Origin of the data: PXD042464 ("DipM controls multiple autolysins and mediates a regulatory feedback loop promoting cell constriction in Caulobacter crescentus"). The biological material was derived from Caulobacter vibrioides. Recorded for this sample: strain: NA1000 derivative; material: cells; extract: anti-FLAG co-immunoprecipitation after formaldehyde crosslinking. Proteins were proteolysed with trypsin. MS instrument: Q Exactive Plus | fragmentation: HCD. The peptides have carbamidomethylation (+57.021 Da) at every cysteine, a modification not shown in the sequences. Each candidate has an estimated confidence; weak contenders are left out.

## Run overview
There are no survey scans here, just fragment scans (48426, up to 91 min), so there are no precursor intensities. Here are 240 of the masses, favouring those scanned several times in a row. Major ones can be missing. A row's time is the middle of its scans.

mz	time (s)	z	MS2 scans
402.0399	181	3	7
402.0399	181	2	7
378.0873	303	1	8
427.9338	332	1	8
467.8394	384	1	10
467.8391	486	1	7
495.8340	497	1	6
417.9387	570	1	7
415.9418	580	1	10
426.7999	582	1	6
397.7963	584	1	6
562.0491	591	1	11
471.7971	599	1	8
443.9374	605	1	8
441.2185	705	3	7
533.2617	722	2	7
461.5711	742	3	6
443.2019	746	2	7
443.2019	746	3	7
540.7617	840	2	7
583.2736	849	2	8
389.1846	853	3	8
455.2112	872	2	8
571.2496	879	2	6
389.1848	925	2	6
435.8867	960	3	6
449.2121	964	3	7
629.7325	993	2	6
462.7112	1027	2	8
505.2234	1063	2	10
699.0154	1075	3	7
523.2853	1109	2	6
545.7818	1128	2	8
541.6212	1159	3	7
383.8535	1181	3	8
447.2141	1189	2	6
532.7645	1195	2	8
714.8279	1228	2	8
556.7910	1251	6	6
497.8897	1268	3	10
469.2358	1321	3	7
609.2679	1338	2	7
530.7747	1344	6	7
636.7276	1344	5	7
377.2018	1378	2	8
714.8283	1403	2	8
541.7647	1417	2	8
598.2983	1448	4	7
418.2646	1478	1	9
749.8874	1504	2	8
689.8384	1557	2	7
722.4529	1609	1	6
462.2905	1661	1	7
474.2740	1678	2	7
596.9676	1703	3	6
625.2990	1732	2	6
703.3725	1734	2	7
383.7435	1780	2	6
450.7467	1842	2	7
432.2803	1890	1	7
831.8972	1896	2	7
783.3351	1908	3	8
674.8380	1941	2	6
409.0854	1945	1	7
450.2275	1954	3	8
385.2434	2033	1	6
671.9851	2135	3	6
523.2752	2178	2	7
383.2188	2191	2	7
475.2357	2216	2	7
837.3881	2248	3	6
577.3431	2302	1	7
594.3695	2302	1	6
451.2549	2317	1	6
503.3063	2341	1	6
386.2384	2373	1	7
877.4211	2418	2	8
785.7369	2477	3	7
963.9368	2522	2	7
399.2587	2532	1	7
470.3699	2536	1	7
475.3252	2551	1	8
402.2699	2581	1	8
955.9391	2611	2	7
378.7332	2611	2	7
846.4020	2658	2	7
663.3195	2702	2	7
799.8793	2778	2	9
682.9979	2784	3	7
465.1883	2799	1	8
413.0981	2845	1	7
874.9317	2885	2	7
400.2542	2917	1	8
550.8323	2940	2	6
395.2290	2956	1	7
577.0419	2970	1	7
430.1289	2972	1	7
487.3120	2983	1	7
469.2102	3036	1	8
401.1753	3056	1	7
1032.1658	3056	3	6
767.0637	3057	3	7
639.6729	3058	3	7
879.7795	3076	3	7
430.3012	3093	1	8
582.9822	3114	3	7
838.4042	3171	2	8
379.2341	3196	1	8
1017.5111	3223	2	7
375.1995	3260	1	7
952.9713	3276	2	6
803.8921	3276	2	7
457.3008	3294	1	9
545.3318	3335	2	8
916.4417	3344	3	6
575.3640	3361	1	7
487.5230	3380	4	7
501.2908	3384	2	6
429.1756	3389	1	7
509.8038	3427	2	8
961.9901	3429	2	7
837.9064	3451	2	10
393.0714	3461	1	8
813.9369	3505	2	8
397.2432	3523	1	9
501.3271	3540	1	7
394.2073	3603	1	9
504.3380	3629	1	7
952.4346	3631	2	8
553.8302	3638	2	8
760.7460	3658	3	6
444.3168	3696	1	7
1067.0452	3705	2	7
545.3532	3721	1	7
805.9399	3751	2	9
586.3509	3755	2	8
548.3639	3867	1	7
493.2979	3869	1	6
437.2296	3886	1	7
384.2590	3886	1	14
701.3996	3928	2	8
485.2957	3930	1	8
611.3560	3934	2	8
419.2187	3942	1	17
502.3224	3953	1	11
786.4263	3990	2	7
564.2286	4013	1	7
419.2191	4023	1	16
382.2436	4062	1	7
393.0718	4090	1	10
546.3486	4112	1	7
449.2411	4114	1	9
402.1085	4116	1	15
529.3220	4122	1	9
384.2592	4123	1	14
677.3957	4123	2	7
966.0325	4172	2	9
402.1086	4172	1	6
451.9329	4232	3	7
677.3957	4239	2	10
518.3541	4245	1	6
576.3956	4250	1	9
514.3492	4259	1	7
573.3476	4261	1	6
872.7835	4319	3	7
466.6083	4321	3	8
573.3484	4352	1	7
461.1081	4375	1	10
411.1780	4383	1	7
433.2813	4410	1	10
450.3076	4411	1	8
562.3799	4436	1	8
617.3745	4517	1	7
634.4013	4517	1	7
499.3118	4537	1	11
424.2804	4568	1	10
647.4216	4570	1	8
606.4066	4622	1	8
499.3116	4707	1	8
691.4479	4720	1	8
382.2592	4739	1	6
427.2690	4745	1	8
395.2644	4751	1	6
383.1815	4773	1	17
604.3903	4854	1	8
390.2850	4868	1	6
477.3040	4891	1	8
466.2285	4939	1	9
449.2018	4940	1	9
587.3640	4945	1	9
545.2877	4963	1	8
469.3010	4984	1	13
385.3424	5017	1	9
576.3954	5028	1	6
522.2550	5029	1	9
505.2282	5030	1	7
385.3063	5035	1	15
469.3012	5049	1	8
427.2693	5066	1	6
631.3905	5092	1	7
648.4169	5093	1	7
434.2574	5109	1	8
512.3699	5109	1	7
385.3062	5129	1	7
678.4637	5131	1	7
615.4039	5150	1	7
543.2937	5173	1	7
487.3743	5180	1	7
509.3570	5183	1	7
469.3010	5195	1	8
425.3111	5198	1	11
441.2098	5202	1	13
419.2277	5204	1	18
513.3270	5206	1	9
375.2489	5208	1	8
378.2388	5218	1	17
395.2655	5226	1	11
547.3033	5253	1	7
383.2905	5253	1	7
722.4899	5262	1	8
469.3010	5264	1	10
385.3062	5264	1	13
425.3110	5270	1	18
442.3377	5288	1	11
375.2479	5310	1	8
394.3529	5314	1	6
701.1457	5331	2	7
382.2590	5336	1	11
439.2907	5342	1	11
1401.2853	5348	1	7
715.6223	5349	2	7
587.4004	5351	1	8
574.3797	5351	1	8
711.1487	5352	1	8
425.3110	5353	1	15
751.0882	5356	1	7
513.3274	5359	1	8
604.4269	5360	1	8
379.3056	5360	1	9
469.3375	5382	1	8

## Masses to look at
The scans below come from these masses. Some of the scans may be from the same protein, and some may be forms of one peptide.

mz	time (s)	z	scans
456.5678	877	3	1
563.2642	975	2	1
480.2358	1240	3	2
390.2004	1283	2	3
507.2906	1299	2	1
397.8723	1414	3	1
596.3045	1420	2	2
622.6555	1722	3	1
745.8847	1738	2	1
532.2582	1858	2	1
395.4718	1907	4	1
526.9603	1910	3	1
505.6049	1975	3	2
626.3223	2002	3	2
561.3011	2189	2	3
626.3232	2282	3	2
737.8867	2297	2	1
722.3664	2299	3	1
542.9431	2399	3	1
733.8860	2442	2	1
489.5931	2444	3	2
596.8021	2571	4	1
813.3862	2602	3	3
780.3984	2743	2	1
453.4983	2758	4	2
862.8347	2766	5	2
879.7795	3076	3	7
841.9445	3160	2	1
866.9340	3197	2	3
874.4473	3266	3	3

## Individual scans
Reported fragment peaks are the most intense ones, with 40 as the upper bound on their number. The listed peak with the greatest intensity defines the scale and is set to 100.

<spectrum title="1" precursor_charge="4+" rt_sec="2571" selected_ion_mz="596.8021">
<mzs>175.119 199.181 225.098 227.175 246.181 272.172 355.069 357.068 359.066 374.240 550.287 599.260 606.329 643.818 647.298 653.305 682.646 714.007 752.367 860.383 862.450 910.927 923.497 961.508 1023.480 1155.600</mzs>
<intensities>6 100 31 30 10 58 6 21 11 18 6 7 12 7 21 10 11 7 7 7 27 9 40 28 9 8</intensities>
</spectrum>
Proposed sequence: ILLSHTDGNFMGHVQQTMGAVK
Estimated confidence: 0.90
Not ruled out: none close
Protein: thioredoxin-dependent peroxiredoxin (CCNA_01745, A0A0H3C7B2)
Annotated peaks:
ion	m/z
a2	199.181
SH internal	225.098
b2	227.175
y9	961.508
y8	862.450
y4	374.240
y6	606.329
y2	246.181
y18+++	653.305
y17++	910.927
y11	1155.600
b12++	643.818

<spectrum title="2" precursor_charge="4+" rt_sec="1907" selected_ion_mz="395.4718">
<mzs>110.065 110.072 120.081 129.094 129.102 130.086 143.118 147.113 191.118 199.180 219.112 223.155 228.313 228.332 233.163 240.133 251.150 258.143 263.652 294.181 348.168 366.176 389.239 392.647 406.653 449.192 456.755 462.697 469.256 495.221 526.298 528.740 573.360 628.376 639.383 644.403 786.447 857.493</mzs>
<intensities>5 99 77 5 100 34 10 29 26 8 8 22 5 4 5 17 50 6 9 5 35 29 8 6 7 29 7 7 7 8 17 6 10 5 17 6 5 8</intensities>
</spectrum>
Proposed sequence: HLDEKVAFLHLEK
Estimated confidence: 0.99
Not ruled out: none close
Protein: Adenosylhomocysteinase (ahcY, Q9ABH0)
Annotated peaks:
ion	m/z
y1-H2O	129.102
Imm-H	110.072
Imm-F	120.081
b2	251.150
b3-H2O	348.168
y1-NH3	130.086
b3	366.176
y1	147.113
AF-CO internal	191.118
a2	223.155
y4	526.298
y5	639.383
y4++	263.652
b4	495.221
AF internal	219.112
y3	389.239
y7	857.493
AFLH internal	469.256
y2-H2O	258.143
y6	786.447

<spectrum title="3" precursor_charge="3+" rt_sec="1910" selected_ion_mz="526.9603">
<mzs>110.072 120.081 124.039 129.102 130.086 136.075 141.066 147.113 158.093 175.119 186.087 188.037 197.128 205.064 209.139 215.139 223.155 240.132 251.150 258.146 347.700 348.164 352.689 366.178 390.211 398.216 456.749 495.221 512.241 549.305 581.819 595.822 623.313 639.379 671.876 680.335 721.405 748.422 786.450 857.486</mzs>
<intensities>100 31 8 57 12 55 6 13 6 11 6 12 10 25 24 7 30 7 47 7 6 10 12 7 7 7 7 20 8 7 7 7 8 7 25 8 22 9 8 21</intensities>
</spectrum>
Same neutral mass as scan 2, in a different charge state and at about the same time. The peaks in common include scan 2's b2, b3, b4, y1, y5, y6 and y7.
Proposed sequence: HLDEKVAFLHLEK
Estimated confidence: 0.99
Not ruled out: none close
Protein: Adenosylhomocysteinase (ahcY, Q9ABH0)
Annotated peaks:
ion	m/z
Imm-H	110.072
y1-H2O	129.102
b2	251.150
Imm-F	120.081
a2	223.155
y12++	721.405
y7	857.486
b4	495.221
y1	147.113
b6-H2O++	352.689
y1-NH3	130.086
b3-H2O	348.164
y6	786.450
b5	623.313
b3	366.178
b10++	595.822
y5	639.379
FLH internal	398.216
y2-H2O	258.146

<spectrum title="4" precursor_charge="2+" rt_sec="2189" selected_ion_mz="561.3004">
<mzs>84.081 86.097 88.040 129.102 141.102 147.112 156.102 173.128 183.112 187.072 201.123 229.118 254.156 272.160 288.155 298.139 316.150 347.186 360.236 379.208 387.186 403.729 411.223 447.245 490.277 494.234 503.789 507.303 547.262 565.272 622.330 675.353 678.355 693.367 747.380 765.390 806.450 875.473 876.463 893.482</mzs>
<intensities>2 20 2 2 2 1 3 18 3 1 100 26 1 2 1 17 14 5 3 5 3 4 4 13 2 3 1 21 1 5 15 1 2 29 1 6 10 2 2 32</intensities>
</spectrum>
Proposed sequence: DISLADFGRK
Estimated confidence: 0.99
Not ruled out: none close
Protein: Adenosylhomocysteinase (ahcY, Q9ABH0)
Annotated peaks:
ion	m/z
a2	201.123
y8	893.482
y6	693.367
b2	229.118
y4	507.303
Imm-L/I	86.097
b3-H2O	298.139
y5	622.330
b3	316.150
y8++	447.245
y7	806.450
y6++	347.186
b4-H2O	411.223
y7++	403.729
y3	360.236
SLAD internal	387.186
y8-NH3	876.463
SLA internal	272.160
a1	88.040
Imm-K-NH3	84.081
y1-H2O	129.102
y8-H2O	875.473
y4-NH3	490.277
AD internal	187.072
y9++	503.789
a3	288.155
y1	147.112
y6-H2O	675.353

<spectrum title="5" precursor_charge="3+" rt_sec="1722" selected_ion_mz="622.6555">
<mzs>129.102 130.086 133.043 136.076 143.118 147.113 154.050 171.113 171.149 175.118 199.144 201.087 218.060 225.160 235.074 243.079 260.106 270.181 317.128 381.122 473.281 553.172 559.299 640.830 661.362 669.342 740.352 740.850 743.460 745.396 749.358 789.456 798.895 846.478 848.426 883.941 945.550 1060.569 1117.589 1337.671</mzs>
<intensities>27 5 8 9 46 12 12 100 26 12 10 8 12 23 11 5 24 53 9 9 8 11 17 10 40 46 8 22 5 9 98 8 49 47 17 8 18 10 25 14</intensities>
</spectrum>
Proposed sequence: VAVVCGYGDVGKGSAASLR
Estimated confidence: 0.99
Not ruled out: none close
Protein: Adenosylhomocysteinase (ahcY, Q9ABH0)
Annotated peaks:
ion	m/z
b2	171.113
b7	749.358
b3	270.181
y16++	798.895
y9	846.478
a2	143.118
y14++	669.342
y7	661.362
VV-CO internal	171.149
y12	1117.589
VC internal	260.106
y15-NH3++	740.850
y10	945.550
y12++	559.299
y17++	848.426
y14	1337.671
y1	175.118
CG internal	218.060
y11	1060.569
y13++	640.830
VV internal	199.144
CGY internal	381.122
Imm-Y	136.076
VCG internal	317.128
Imm-C(cam)	133.043
y8	789.456
y15-H2O++	740.352
y18++	883.941
y10++	473.281

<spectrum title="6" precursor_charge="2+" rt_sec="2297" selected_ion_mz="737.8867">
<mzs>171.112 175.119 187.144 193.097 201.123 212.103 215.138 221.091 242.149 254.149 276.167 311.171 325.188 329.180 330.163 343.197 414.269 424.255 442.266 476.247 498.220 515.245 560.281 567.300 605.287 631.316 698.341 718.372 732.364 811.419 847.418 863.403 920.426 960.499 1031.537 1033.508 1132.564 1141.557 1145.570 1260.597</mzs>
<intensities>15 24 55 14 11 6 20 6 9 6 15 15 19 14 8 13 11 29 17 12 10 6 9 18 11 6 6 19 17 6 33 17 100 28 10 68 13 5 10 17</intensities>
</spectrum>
Proposed sequence: LGATVIGMTAGNVDR
Estimated confidence: 0.99
Not ruled out: none close
Protein: thioredoxin-dependent peroxiredoxin (CCNA_01745, A0A0H3C7B2)
Annotated peaks:
ion	m/z
y9	920.426
y10	1033.508
b5-H2O	424.255
y1	175.119
b4-H2O	325.188
y7	732.364
y8	863.403
b5	442.266
b2	171.112
GATV internal	329.180
b4	343.197
TV internal	201.123
a5	414.269
y5	560.281
b3	242.149
y6	631.316
Likely co-fragmented peptide: TLDNALEIEAETR, 2+, precursor 737.87. Ions: b2 215.138, y2 276.167, b3 330.163, y4 476.247, b5 515.245, y5 605.287, y6 718.372, y7 847.418, y8 960.499, y9 1031.537

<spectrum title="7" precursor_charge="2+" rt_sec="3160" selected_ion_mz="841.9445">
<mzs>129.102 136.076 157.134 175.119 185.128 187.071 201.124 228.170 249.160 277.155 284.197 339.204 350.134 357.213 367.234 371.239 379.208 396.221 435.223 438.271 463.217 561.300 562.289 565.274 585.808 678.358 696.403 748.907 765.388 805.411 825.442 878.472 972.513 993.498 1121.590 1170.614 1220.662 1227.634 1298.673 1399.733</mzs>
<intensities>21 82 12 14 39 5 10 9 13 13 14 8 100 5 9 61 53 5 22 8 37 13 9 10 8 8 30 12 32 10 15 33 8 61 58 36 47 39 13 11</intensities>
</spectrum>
Proposed sequence: ADYIVKDISLADFGR
Estimated confidence: 0.99
Not ruled out: none close
Protein: Adenosylhomocysteinase (ahcY, Q9ABH0)
Annotated peaks:
ion	m/z
b3	350.134
Imm-Y	136.076
y9	993.498
y10	1121.590
y3	379.208
y11	1220.662
b4	463.217
y8	878.472
y7	765.388
a4	435.223
y1	175.119
YI internal	277.155
y10++	561.300
YI-CO internal	249.160
y13++	748.907
b7	805.411
IS internal	201.124
y5	565.274
b5	562.289
VK internal	228.170
y6	678.358
KDI internal	357.213
b2	187.071
Likely co-fragmented peptide: ALVTAGPTFEPIDPVR, 2+, precursor 841.96. Ions: b2 185.128, b3 284.197, y3 371.239, y6 696.403, y7 825.442, y8 972.513, y10 1170.614, y11 1227.634, y12 1298.673

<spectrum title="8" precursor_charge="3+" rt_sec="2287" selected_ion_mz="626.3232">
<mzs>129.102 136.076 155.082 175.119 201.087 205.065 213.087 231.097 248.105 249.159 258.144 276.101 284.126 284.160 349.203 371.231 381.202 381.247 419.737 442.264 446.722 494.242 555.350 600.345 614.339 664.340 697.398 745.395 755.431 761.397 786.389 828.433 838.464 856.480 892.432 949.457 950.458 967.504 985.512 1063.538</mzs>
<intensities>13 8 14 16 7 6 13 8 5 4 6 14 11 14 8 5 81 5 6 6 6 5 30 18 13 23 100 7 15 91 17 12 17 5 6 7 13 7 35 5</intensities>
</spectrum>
Proposed sequence: KEIAIAETEMPGLM[+15.9949]ATR
Estimated confidence: 0.99
Not ruled out: none close
Protein: Adenosylhomocysteinase (ahcY, Q9ABH0)
Annotated peaks:
ion	m/z
y7-CH4SO	697.398
y7	761.397
y7++	381.202
b9	985.512
b5	555.350
y6	664.340
y6-CH4SO	600.345
b8-H2O	838.464
y1	175.119
b7	755.431
PG internal	155.082
ET-H2O internal	213.087
y8-CH4SO	828.433
y7-CH4SO++	349.203
ET internal	231.097
b9-H2O	967.504
AE internal	201.087
b4	442.264
y8	892.432
b8-H2O++	419.737
y8++	446.722
b2	258.144
b8	856.480
y4	494.242
b3	371.231

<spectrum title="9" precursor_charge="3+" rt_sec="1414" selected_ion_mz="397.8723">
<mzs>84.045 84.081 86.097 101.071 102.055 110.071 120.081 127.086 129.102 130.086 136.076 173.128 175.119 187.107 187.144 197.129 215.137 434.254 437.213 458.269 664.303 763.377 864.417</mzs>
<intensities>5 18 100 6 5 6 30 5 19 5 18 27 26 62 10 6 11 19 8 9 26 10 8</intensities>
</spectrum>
Proposed sequence: DVITVDDMRK
Estimated confidence: 0.90
Not ruled out: none close
Protein: Adenosylhomocysteinase (ahcY, Q9ABH0)
Annotated peaks:
ion	m/z
Imm-L/I	86.097
a2	187.107
y5	664.303
y3	434.254
y1-H2O	129.102
Imm-K-NH3	84.081
IT internal	215.137
IT-CO internal	187.144
y6	763.377
y7	864.417
IT-H2O internal	197.129
y1-NH3	130.086

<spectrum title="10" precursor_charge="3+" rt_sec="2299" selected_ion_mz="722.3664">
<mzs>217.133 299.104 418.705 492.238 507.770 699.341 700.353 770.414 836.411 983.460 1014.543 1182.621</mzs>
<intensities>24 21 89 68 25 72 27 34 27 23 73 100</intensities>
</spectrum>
Proposed sequence: RPATSADHFPAPFPNEIAAR
Estimated confidence: 0.90
Not ruled out: none close
Protein: Cytochrome c1 (CCNA_00507, A0A0H3C704)
Annotated peaks:
ion	m/z
y11	1182.621
b8++	418.705
y9	1014.543
b7	699.341
b9++	492.238
y7	770.414
b8	836.411
y9++	507.770
b9	983.460

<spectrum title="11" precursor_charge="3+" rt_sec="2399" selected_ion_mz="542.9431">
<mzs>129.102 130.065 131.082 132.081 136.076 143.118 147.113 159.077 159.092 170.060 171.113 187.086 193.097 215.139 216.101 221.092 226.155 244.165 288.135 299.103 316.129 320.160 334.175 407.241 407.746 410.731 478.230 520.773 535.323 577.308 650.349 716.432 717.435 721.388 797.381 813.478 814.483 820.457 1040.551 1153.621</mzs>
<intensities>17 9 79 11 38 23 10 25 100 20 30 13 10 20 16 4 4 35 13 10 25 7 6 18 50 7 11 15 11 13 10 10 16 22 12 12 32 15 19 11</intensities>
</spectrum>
Proposed sequence: SAWEIGYVADKYPK
Estimated confidence: 0.99
Not ruled out: none close
Protein: Peptide chain release factor 3 (prfC, A0A0H3C769)
Annotated peaks:
ion	m/z
Imm-W	159.092
a2	131.082
Imm-Y	136.076
y2	244.165
IG internal	171.113
b2	159.077
WE internal	316.129
IG-CO internal	143.118
y6	721.388
y9	1040.551
y1-H2O	129.102
y9++	520.773
y7	820.457
WE-CO internal	288.135
ADKY internal	478.230
y10	1153.621
y4	535.323
y5	650.349
y1	147.113
GY-CO internal	193.097
GYV internal	320.160
y7++	410.731
IGY internal	334.175
GY internal	221.092
y2-H2O	226.155

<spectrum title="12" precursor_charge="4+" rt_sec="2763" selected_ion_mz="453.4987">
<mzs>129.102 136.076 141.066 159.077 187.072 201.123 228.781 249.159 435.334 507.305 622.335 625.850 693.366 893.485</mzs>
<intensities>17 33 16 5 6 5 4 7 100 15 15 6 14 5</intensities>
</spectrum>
Compared with scan 7, the neutral mass is about 128.09 Da heavier. Shared peaks include scan 7's b2. Shifted by that mass: that scan's y3 to 507.305 (y4 here), y5 to 693.366 (y6 here), y7 to 893.485 (y8 here).
Proposed sequence: ADYIVKDISLADFGRK
Estimated confidence: 0.90
Not ruled out: none close
Protein: Adenosylhomocysteinase (ahcY, Q9ABH0)
Annotated peaks:
ion	m/z
Imm-Y	136.076
y1-H2O	129.102
y4	507.305
y5	622.335
y6	693.366
b2	187.072
y8	893.485
a2	159.077

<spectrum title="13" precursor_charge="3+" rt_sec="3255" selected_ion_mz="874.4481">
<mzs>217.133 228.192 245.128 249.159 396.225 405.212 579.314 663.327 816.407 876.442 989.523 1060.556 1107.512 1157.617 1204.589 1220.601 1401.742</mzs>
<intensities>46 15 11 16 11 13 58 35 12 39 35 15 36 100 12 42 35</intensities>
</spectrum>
Proposed sequence: LYQMAQKDELPFPAINVNDSVTK
Estimated confidence: 0.90
Not ruled out: none close
Protein: Adenosylhomocysteinase (ahcY, Q9ABH0)
Annotated peaks:
ion	m/z
y11	1157.617
y11++	579.314
PF-CO internal	217.133
b10	1220.601
y8	876.442
b9	1107.512
y9	989.523
y13	1401.742
y6	663.327
a2	249.159
y10	1060.556
b3	405.212
PAIN internal	396.225
PF internal	245.128

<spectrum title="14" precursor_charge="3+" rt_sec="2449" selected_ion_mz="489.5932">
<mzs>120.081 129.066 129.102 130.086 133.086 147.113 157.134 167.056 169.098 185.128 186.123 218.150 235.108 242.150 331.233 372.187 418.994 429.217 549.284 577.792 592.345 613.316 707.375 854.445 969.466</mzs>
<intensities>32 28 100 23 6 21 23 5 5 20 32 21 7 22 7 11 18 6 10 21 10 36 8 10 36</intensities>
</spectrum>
Proposed sequence: GALAGKDFDFNLAK
Estimated confidence: 0.99
Not ruled out: none close
Protein: thioredoxin-dependent peroxiredoxin (CCNA_01745, A0A0H3C7B2)
Annotated peaks:
ion	m/z
y1-H2O	129.102
y8	969.466
y11++	613.316
GK internal	186.123
Imm-F	120.081
b2	129.066
y1-NH3	130.086
AL-CO internal	157.134
b3	242.150
y2	218.150
y1	147.113
y10++	577.792
AL internal	185.128
b8-NH3++	372.187
y5	592.345
y7	854.445
y9++	549.284
y6	707.375
y3	331.233

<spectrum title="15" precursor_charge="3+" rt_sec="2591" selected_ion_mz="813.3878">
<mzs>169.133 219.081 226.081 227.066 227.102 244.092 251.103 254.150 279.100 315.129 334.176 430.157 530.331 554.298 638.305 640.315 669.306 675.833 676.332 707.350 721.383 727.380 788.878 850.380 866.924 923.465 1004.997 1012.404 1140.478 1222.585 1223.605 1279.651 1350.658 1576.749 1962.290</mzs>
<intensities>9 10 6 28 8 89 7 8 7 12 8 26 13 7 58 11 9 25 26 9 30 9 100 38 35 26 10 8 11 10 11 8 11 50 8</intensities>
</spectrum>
Proposed sequence: DQADYIGVPEAGPFKPDHYRY
Estimated confidence: 0.99
Not ruled out: none close
Protein: Adenosylhomocysteinase (ahcY, Q9ABH0)
Annotated peaks:
ion	m/z
y13++	788.878
b2	244.092
y4	638.305
y13	1576.749
y6	850.380
y15++	866.924
b2-NH3	227.066
b4	430.157
y16++	923.465
y11++ iso1	676.332
y11++	675.833
b3	315.129
y10++	640.315
y11	1350.658
y17++	1004.997
y9	1222.585
PDHYR internal	669.306
YIG internal	334.176
PE internal	227.102
GVP internal	254.150
DY-CO internal	251.103
DY internal	279.100
b2-H2O	226.081

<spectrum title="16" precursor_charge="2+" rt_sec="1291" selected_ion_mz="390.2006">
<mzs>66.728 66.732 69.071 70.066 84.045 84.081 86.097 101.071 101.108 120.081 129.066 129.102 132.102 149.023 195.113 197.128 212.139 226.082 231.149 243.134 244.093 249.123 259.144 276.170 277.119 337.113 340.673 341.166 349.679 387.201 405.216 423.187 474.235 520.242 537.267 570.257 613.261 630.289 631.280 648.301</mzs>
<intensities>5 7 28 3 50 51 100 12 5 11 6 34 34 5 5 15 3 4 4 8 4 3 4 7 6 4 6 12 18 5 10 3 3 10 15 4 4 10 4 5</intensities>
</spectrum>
Proposed sequence: AGLFEDK
Estimated confidence: 0.50
Not ruled out: anything else (0.50)
Protein: Glucan 1,4-beta-glucosidase (celD, A0A0H3C9L1), if the peptide is right
Annotated peaks:
ion	m/z
Imm-L/I	86.097
Imm-K-NH3	84.081
Imm-E-H2O	84.045
y1-H2O	129.102
a2	101.071
Imm-F	120.081
y4-H2O	520.242
b2	129.066
Imm-K	101.108

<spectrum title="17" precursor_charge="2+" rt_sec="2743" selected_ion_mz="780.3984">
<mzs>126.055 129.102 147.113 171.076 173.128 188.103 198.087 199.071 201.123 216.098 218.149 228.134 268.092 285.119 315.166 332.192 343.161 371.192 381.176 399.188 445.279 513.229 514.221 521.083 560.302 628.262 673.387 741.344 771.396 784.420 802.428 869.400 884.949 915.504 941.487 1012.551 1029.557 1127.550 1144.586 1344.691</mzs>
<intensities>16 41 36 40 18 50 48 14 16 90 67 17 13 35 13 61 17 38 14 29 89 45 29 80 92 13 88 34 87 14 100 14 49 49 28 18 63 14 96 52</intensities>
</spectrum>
Proposed sequence: QSSLDNLEIDLNAK
Estimated confidence: 0.99
Not ruled out: none close
Protein: ExbD-family protein (CCNA_00324, A0A0H3C4A4)
Annotated peaks:
ion	m/z
y7	802.428
y10	1144.586
y5	560.302
b2	216.098
y4	445.279
y6	673.387
precursor-H2O++	771.396
y2	218.149
y9	1029.557
y3	332.192
y12	1344.691
a2	188.103
y8	915.504
b2-H2O	198.087
b5-H2O	513.229
y1-H2O	129.102
y1	147.113
b3-H2O	285.119
b7-NH3	741.344
b4-NH3	399.188
LDN internal	343.161
NL internal	228.134
y2-NH3	201.123
b2-NH3	199.071
b8-H2O	869.400
y10-NH3	1127.550
y7-H2O	784.420
y3-NH3	315.166
b6-NH3	628.262

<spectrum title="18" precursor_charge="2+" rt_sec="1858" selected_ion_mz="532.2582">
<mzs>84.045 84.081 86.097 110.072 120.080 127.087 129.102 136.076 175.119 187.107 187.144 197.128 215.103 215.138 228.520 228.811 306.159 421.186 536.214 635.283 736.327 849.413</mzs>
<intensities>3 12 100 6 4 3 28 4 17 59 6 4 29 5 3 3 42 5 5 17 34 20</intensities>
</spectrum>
Against scan 9, the neutral mass is about 128.09 Da lighter. Shifted by that mass: scan 9's y3 to 306.159 (y2 here), y5 to 536.214 (y4 here), y6 to 635.283 (y5 here), y7 to 736.327 (y6 here).
Proposed sequence: DVITVDDMR
Estimated confidence: 0.99
Not ruled out: none close
Protein: Adenosylhomocysteinase (ahcY, Q9ABH0)
Annotated peaks:
ion	m/z
Imm-L/I	86.097
a2	187.107
y2	306.159
y6	736.327
b2	215.103
y7	849.413
y5	635.283
y1	175.119
IT-CO internal	187.144
IT internal	215.138
y3	421.186
y4	536.214
IT-H2O internal	197.128

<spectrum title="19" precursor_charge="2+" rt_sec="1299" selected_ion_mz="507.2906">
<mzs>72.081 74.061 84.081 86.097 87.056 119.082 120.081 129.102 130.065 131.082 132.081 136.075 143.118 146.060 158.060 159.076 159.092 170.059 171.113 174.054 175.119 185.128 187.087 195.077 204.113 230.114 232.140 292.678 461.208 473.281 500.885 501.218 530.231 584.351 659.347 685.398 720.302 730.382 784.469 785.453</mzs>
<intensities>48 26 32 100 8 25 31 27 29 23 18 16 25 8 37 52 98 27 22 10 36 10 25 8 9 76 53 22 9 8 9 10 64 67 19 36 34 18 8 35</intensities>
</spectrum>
Proposed sequence: SAAVTPGALAR
Estimated confidence: 0.99
Not ruled out: none close
Protein: RimI-like acetyltransferase (CCNA_01681, A0A0H3C8J2)
Annotated peaks:
ion	m/z
Imm-L/I	86.097
b3	230.114
y6	584.351
b2	159.076
Imm-V	72.081
y1	175.119
y7	685.398
Imm-T	74.061
a2	131.082
y6++	292.678
y8	784.469

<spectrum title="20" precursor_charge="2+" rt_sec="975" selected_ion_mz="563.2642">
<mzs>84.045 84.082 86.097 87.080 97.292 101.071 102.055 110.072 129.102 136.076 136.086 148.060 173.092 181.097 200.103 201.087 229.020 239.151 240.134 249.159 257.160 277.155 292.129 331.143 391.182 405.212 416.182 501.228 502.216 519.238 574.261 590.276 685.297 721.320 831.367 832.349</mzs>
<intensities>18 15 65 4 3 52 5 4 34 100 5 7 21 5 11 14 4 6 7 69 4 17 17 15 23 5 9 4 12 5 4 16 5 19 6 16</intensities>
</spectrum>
Proposed sequence: LYQMAQKDE
Estimated confidence: 0.99
Not ruled out: none close
Protein: Adenosylhomocysteinase (ahcY, Q9ABH0)
Annotated peaks:
ion	m/z
Imm-Y	136.076
a2	249.159
Imm-L/I	86.097
Imm-Q	101.071
y3	391.182
y6	721.320
Imm-E-H2O	84.045
b2	277.155
YQ internal	292.129
y5	590.276
y7-NH3	832.349
QMA internal	331.143
Imm-K-NH3	84.082
y4-NH3	502.216
AQ internal	200.103
y7-H2O++	416.182
y1	148.060
y7-H2O	831.367
y4	519.238
b3	405.212
Imm-E	102.055
y4-H2O	501.228
QK internal	257.160

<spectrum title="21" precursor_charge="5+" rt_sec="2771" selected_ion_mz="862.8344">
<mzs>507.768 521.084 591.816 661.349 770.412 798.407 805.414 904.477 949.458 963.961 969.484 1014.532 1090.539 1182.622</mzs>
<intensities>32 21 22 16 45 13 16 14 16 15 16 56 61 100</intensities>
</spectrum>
Against scan 10, this peptide measures about 2145.06 Da heavier. The peaks in common include that scan's y7, y9, y9++ and y11.
Proposed sequence: AIAKEYEVADIDSETGDPIKRPATSADHFPAPFPNEIAAR
Estimated confidence: 0.60
Not ruled out: anything else (0.40)
Protein: Cytochrome c1 (CCNA_00507, A0A0H3C704), if the peptide is right
Annotated peaks:
ion	m/z
y11	1182.622
b10	1090.539
y9	1014.532
y7	770.412
y9++	507.768
y11++	591.816
b7	805.414
b8	904.477

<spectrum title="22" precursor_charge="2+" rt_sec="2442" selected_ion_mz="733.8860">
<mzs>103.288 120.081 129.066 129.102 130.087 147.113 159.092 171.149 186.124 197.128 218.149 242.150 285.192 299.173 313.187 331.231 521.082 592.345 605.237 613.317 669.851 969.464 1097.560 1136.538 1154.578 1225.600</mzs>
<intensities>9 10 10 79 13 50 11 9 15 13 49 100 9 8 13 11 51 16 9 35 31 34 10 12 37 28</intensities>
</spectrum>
The same neutral mass as scan 14, in a different charge state and at about the same time. Recurring here: that scan's b2, b3, y1, y2, y3, y5, y8 and y11++.
Proposed sequence: GALAGKDFDFNLAK
Estimated confidence: 0.99
Not ruled out: none close
Protein: thioredoxin-dependent peroxiredoxin (CCNA_01745, A0A0H3C7B2)
Annotated peaks:
ion	m/z
b3	242.150
y1-H2O	129.102
y1	147.113
y2	218.149
y10	1154.578
y11++	613.317
y8	969.464
y12++	669.851
y11	1225.600
y5	592.345
GK internal	186.124
b4	313.187
y1-NH3	130.087
b11	1136.538
y3	331.231
Imm-F	120.081
b2	129.066
y9	1097.560
a4	285.192
NLA internal	299.173

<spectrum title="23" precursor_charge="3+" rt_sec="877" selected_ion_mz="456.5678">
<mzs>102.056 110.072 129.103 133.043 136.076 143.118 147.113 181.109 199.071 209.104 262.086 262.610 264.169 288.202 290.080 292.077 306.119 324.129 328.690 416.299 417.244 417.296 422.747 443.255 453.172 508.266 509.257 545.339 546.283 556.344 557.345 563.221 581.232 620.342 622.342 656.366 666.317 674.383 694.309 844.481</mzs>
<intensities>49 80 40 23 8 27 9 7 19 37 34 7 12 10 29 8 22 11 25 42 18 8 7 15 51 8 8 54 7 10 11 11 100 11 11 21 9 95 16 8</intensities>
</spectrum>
Proposed sequence: HADEAGLEEIRK
Estimated confidence: 0.99
Not ruled out: none close
Protein: GntR-family transcriptional regulator (CCNA_00824, A0A0H3C5M5)
Annotated peaks:
ion	m/z
b6	581.232
y5	674.383
Imm-H	110.072
y4	545.339
b4	453.172
Imm-E	102.056
y3	416.299
y1-H2O	129.103
b2	209.104
y5-H2O++	328.690
b3-H2O	306.119
y5-H2O	656.366
b7	694.309
y4-H2O++	264.169
b3	324.129
b6-H2O	563.221
a7	666.317
y1	147.113
y7	844.481
y7++	422.747
b5++	262.610
a2	181.109

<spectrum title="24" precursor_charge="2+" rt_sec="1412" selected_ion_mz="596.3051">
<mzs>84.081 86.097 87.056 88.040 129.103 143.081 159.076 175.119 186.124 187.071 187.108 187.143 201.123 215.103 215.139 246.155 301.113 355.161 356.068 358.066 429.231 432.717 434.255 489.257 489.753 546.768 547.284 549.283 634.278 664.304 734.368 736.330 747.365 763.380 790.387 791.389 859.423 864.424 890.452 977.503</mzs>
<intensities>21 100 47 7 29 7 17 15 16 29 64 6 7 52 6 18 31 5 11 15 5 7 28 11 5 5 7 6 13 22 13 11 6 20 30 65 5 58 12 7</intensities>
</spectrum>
The same neutral mass as scan 9, at another charge and at about the same time. Recurring here: that scan's y3, y5, y6 and y7.
Proposed sequence: DVITVDDMRK
Estimated confidence: 0.99
Not ruled out: none close
Protein: Adenosylhomocysteinase (ahcY, Q9ABH0)
Annotated peaks:
ion	m/z
Imm-L/I	86.097
a2	187.108
y7	864.424
b2	215.103
y1-H2O	129.103
y3	434.255
y5	664.304
Imm-K-NH3	84.081
y6	763.380
y8++	489.257
TV internal	201.123
y7++	432.717
a1	88.040
y8	977.503
IT-CO internal	187.143
IT internal	215.139
y4	549.283
b4	429.231

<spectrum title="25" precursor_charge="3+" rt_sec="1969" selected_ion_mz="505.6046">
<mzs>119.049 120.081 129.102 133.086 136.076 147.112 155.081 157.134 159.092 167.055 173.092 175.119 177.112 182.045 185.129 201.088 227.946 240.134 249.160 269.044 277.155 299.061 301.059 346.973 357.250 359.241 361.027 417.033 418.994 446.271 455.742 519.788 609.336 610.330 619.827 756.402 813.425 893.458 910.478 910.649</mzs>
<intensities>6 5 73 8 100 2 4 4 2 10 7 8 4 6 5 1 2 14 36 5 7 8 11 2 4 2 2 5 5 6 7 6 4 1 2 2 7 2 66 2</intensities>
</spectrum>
Proposed sequence: YLAEKPGFYSAIR
Estimated confidence: 0.99
Not ruled out: none close
Protein: Adenosylhomocysteinase (ahcY, Q9ABH0)
Annotated peaks:
ion	m/z
Imm-Y	136.076
y8	910.478
a2	249.160
y1	175.119
b2	277.155
y7	813.425
y8++	455.742
AE-CO internal	173.092
y4	446.271
y9++	519.788
Imm-F	120.081
LA internal	185.129
y5	609.336
PG internal	155.081
LA-CO internal	157.134
y11++	619.827
y8-NH3	893.458
y6	756.402
y3	359.241
AE internal	201.088

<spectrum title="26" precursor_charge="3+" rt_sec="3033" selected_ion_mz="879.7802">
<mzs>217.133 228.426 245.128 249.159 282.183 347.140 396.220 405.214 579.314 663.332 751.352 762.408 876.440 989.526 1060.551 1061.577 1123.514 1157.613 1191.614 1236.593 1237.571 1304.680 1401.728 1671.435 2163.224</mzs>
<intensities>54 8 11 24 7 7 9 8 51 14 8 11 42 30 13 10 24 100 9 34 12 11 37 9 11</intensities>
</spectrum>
Against scan 13, this peptide measures about 16.00 Da heavier. Recurring here: that scan's b3, y6, y8, y9, y10, y11, y11++ and y13. Shifted by that mass: scan 13's b9 to 1123.514, b10 to 1236.593.
Proposed sequence: LYQM[+15.9949]AQKDELPFPAINVNDSVTK
Estimated confidence: 0.99
Not ruled out: none close
Protein: Adenosylhomocysteinase (ahcY, Q9ABH0)
Annotated peaks:
ion	m/z
y11	1157.613
PF-CO internal	217.133
y11++	579.314
y8	876.440
y13	1401.728
b10	1236.593
y9	989.526
a2	249.159
b9	1123.514
y6	663.332
y10	1060.551
PF internal	245.128
y12	1304.680
y7	762.408
b6	751.352
b3	405.214
QM[+15.9949]A internal	347.140
PAI internal	282.183

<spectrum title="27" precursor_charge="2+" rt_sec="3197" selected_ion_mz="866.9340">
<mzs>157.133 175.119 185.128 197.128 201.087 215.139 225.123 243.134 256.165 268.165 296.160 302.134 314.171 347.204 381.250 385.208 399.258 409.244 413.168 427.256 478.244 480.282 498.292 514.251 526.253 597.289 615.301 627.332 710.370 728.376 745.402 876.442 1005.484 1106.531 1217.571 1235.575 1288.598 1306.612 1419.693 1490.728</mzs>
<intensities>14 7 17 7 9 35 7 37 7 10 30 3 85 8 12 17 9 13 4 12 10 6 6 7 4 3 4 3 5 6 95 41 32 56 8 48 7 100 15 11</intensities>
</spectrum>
Proposed sequence: EIAIAETEMPGLMATR
Estimated confidence: 0.99
Not ruled out: none close
Protein: Adenosylhomocysteinase (ahcY, Q9ABH0)
Annotated peaks:
ion	m/z
y12	1306.612
y7	745.402
b3	314.171
y10	1106.531
y11	1235.575
y8	876.442
b2	243.134
a2	215.139
y9	1005.484
b3-H2O	296.160
IA internal	185.128
AIAE internal	385.208
y13	1419.693
IA-CO internal	157.133
b4-H2O	409.244
b4	427.256
y14	1490.728
PGL internal	268.165
y4	478.244
AE internal	201.087
a4	399.258
y11-H2O	1217.571
y3	347.204
y12-H2O	1288.598
y1	175.119
b2-H2O	225.123
AIA internal	256.165
b5-H2O	480.282
b7	728.376
b5	498.292
b7-H2O	710.370
b6	627.332
AET internal	302.134

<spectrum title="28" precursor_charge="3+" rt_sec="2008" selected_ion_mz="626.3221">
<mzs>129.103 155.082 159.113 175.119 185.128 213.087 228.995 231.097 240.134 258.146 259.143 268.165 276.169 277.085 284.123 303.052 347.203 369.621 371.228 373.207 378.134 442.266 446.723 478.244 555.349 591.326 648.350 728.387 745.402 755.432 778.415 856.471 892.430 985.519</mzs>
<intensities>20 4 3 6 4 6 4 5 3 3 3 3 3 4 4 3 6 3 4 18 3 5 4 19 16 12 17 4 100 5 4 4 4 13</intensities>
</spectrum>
Same precursor as scan 8, but 5 min earlier. A modification may sit on another residue here, which would move the fragments between the two sites. Shared peaks include that scan's b4, b5, b7, b8, b9, y1, y8 and y8++.
Proposed sequence: KEIAIAETEM[+15.9949]PGLMATR
Estimated confidence: 0.99
Not ruled out: none close
Protein: Adenosylhomocysteinase (ahcY, Q9ABH0)
Annotated peaks:
ion	m/z
y7	745.402
y4	478.244
y7++	373.207
y6	648.350
b5	555.349
b9	985.519
y5	591.326
y3	347.203
ET-H2O internal	213.087
y1	175.119
b4	442.266
ET internal	231.097
b7	755.432
IA internal	185.128
PG internal	155.082
y8++	446.723
b3	371.228
EM[+15.9949] internal	277.085
y8	892.430
b8	856.471
y2	276.169
TEM[+15.9949] internal	378.134
y2-NH3	259.143
b2	258.146
b2-H2O	240.134
PGL internal	268.165

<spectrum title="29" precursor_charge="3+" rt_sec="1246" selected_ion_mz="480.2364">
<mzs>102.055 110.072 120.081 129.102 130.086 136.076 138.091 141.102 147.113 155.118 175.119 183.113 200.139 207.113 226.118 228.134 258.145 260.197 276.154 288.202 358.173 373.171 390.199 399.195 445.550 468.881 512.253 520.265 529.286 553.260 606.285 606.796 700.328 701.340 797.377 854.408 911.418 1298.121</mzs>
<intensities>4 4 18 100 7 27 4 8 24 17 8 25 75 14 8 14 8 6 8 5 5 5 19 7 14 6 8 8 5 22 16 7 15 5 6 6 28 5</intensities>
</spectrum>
Proposed sequence: NLGDKGGPFYNEK
Estimated confidence: 0.99
Not ruled out: none close
Protein: Cytochrome c1 (CCNA_00507, A0A0H3C704)
Annotated peaks:
ion	m/z
y1-H2O	129.102
a2	200.139
y8	911.418
Imm-Y	136.076
y1	147.113
y4	553.260
y3	390.199
Imm-F	120.081
y11++	606.285
y5	700.328
b2	228.134
y9++	520.265
y2	276.154
y2-H2O	258.145
y1-NH3	130.086
y6++	399.195
y7	854.408
y6	797.377
y3-NH3	373.171
GDKG internal	358.173
Imm-E	102.055

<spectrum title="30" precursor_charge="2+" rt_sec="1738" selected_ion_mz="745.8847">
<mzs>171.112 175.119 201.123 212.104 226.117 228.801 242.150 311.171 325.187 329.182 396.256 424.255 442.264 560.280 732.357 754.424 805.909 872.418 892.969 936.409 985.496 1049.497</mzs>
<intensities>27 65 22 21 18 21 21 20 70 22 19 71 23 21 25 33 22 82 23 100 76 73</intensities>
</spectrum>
Relative to scan 6, this peptide measures about 16.00 Da heavier. The peaks in common include scan 6's b2, b3, b5, y1, y5 and y7. Moved by the same mass: scan 6's y9 to 936.409, y10 to 1049.497.
Proposed sequence: LGATVIGM[+15.9949]TAGNVDR
Estimated confidence: 0.99
Not ruled out: none close
Protein: thioredoxin-dependent peroxiredoxin (CCNA_01745, A0A0H3C7B2)
Annotated peaks:
ion	m/z
y9	936.409
y9-CH4SO	872.418
y10-CH4SO	985.496
y10	1049.497
b5-H2O	424.255
b4-H2O	325.187
y1	175.119
b2	171.112
y7	732.357
b5	442.264
GATV internal	329.182
TV internal	201.123
b3	242.150
y5	560.280

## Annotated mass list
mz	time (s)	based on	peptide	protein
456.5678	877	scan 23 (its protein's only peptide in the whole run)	HADEAGLEEIRK	GntR-family transcriptional regulator (A0A0H3C5M5) (rests on one peptide)
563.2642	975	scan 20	LYQMAQKDE	ahcY
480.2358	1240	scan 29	NLGDKGGPFYNEK	Cytochrome c1 (A0A0H3C704)
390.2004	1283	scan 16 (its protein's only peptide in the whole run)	AGLFEDK (only a guess)	celD, if the peptide is right (rests on one peptide)
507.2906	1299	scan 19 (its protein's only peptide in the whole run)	SAAVTPGALAR	RimI-like acetyltransferase (A0A0H3C8J2) (rests on one peptide)
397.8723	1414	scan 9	DVITVDDMRK	ahcY
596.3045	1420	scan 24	DVITVDDMRK	ahcY
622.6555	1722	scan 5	VAVVCGYGDVGKGSAASLR	ahcY
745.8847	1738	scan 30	LGATVIGM[+15.9949]TAGNVDR	thioredoxin-dependent peroxiredoxin (A0A0H3C7B2)
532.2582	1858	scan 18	DVITVDDMR	ahcY
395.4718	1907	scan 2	HLDEKVAFLHLEK	ahcY
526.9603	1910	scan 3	HLDEKVAFLHLEK	ahcY
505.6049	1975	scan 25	YLAEKPGFYSAIR	ahcY
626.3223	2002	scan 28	KEIAIAETEM[+15.9949]PGLMATR	ahcY
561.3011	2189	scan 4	DISLADFGRK	ahcY
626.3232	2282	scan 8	KEIAIAETEMPGLM[+15.9949]ATR	ahcY
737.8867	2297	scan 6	LGATVIGMTAGNVDR	thioredoxin-dependent peroxiredoxin (A0A0H3C7B2)
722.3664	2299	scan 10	RPATSADHFPAPFPNEIAAR	Cytochrome c1 (A0A0H3C704)
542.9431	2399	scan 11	SAWEIGYVADKYPK	prfC
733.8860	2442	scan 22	GALAGKDFDFNLAK	thioredoxin-dependent peroxiredoxin (A0A0H3C7B2)
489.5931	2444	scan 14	GALAGKDFDFNLAK	thioredoxin-dependent peroxiredoxin (A0A0H3C7B2)
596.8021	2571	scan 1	ILLSHTDGNFMGHVQQTMGAVK	thioredoxin-dependent peroxiredoxin (A0A0H3C7B2)
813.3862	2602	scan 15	DQADYIGVPEAGPFKPDHYRY	ahcY
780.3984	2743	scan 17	QSSLDNLEIDLNAK	ExbD-family protein (A0A0H3C4A4)
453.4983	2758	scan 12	ADYIVKDISLADFGRK	ahcY
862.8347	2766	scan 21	AIAKEYEVADIDSETGDPIKRPATSADHFPAPFPNEIAAR (uncertain)	Cytochrome c1 (A0A0H3C704), if the peptide is right
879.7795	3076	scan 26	LYQM[+15.9949]AQKDELPFPAINVNDSVTK	ahcY
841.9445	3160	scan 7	ADYIVKDISLADFGR	ahcY
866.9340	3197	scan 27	EIAIAETEMPGLMATR	ahcY
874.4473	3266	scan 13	LYQMAQKDELPFPAINVNDSVTK	ahcY

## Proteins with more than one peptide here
- Scans 1, 6, 14, 22 and 30: 3 peptides of thioredoxin-dependent peroxiredoxin (CCNA_01745, A0A0H3C7B2). These scans cover residues 36-49, 86-100 and 150-171 of its 177 residues.
- Scans 2, 3, 4, 5, 7, 8, 9, 12, 13, 15, 18, 20, 24, 25, 26, 27 and 28: 13 peptides of Adenosylhomocysteinase (ahcY, Q9ABH0). These scans cover residues 2-33, 168-180, 197-219, 248-266, 313-322, 420-432 and 443-463 of its 463 residues.
- Scans 10 and 29: 2 peptides of Cytochrome c1 (CCNA_00507, A0A0H3C704). These scans cover residues 72-84 and 116-135 of its 281 residues. Scan 21 may belong here too.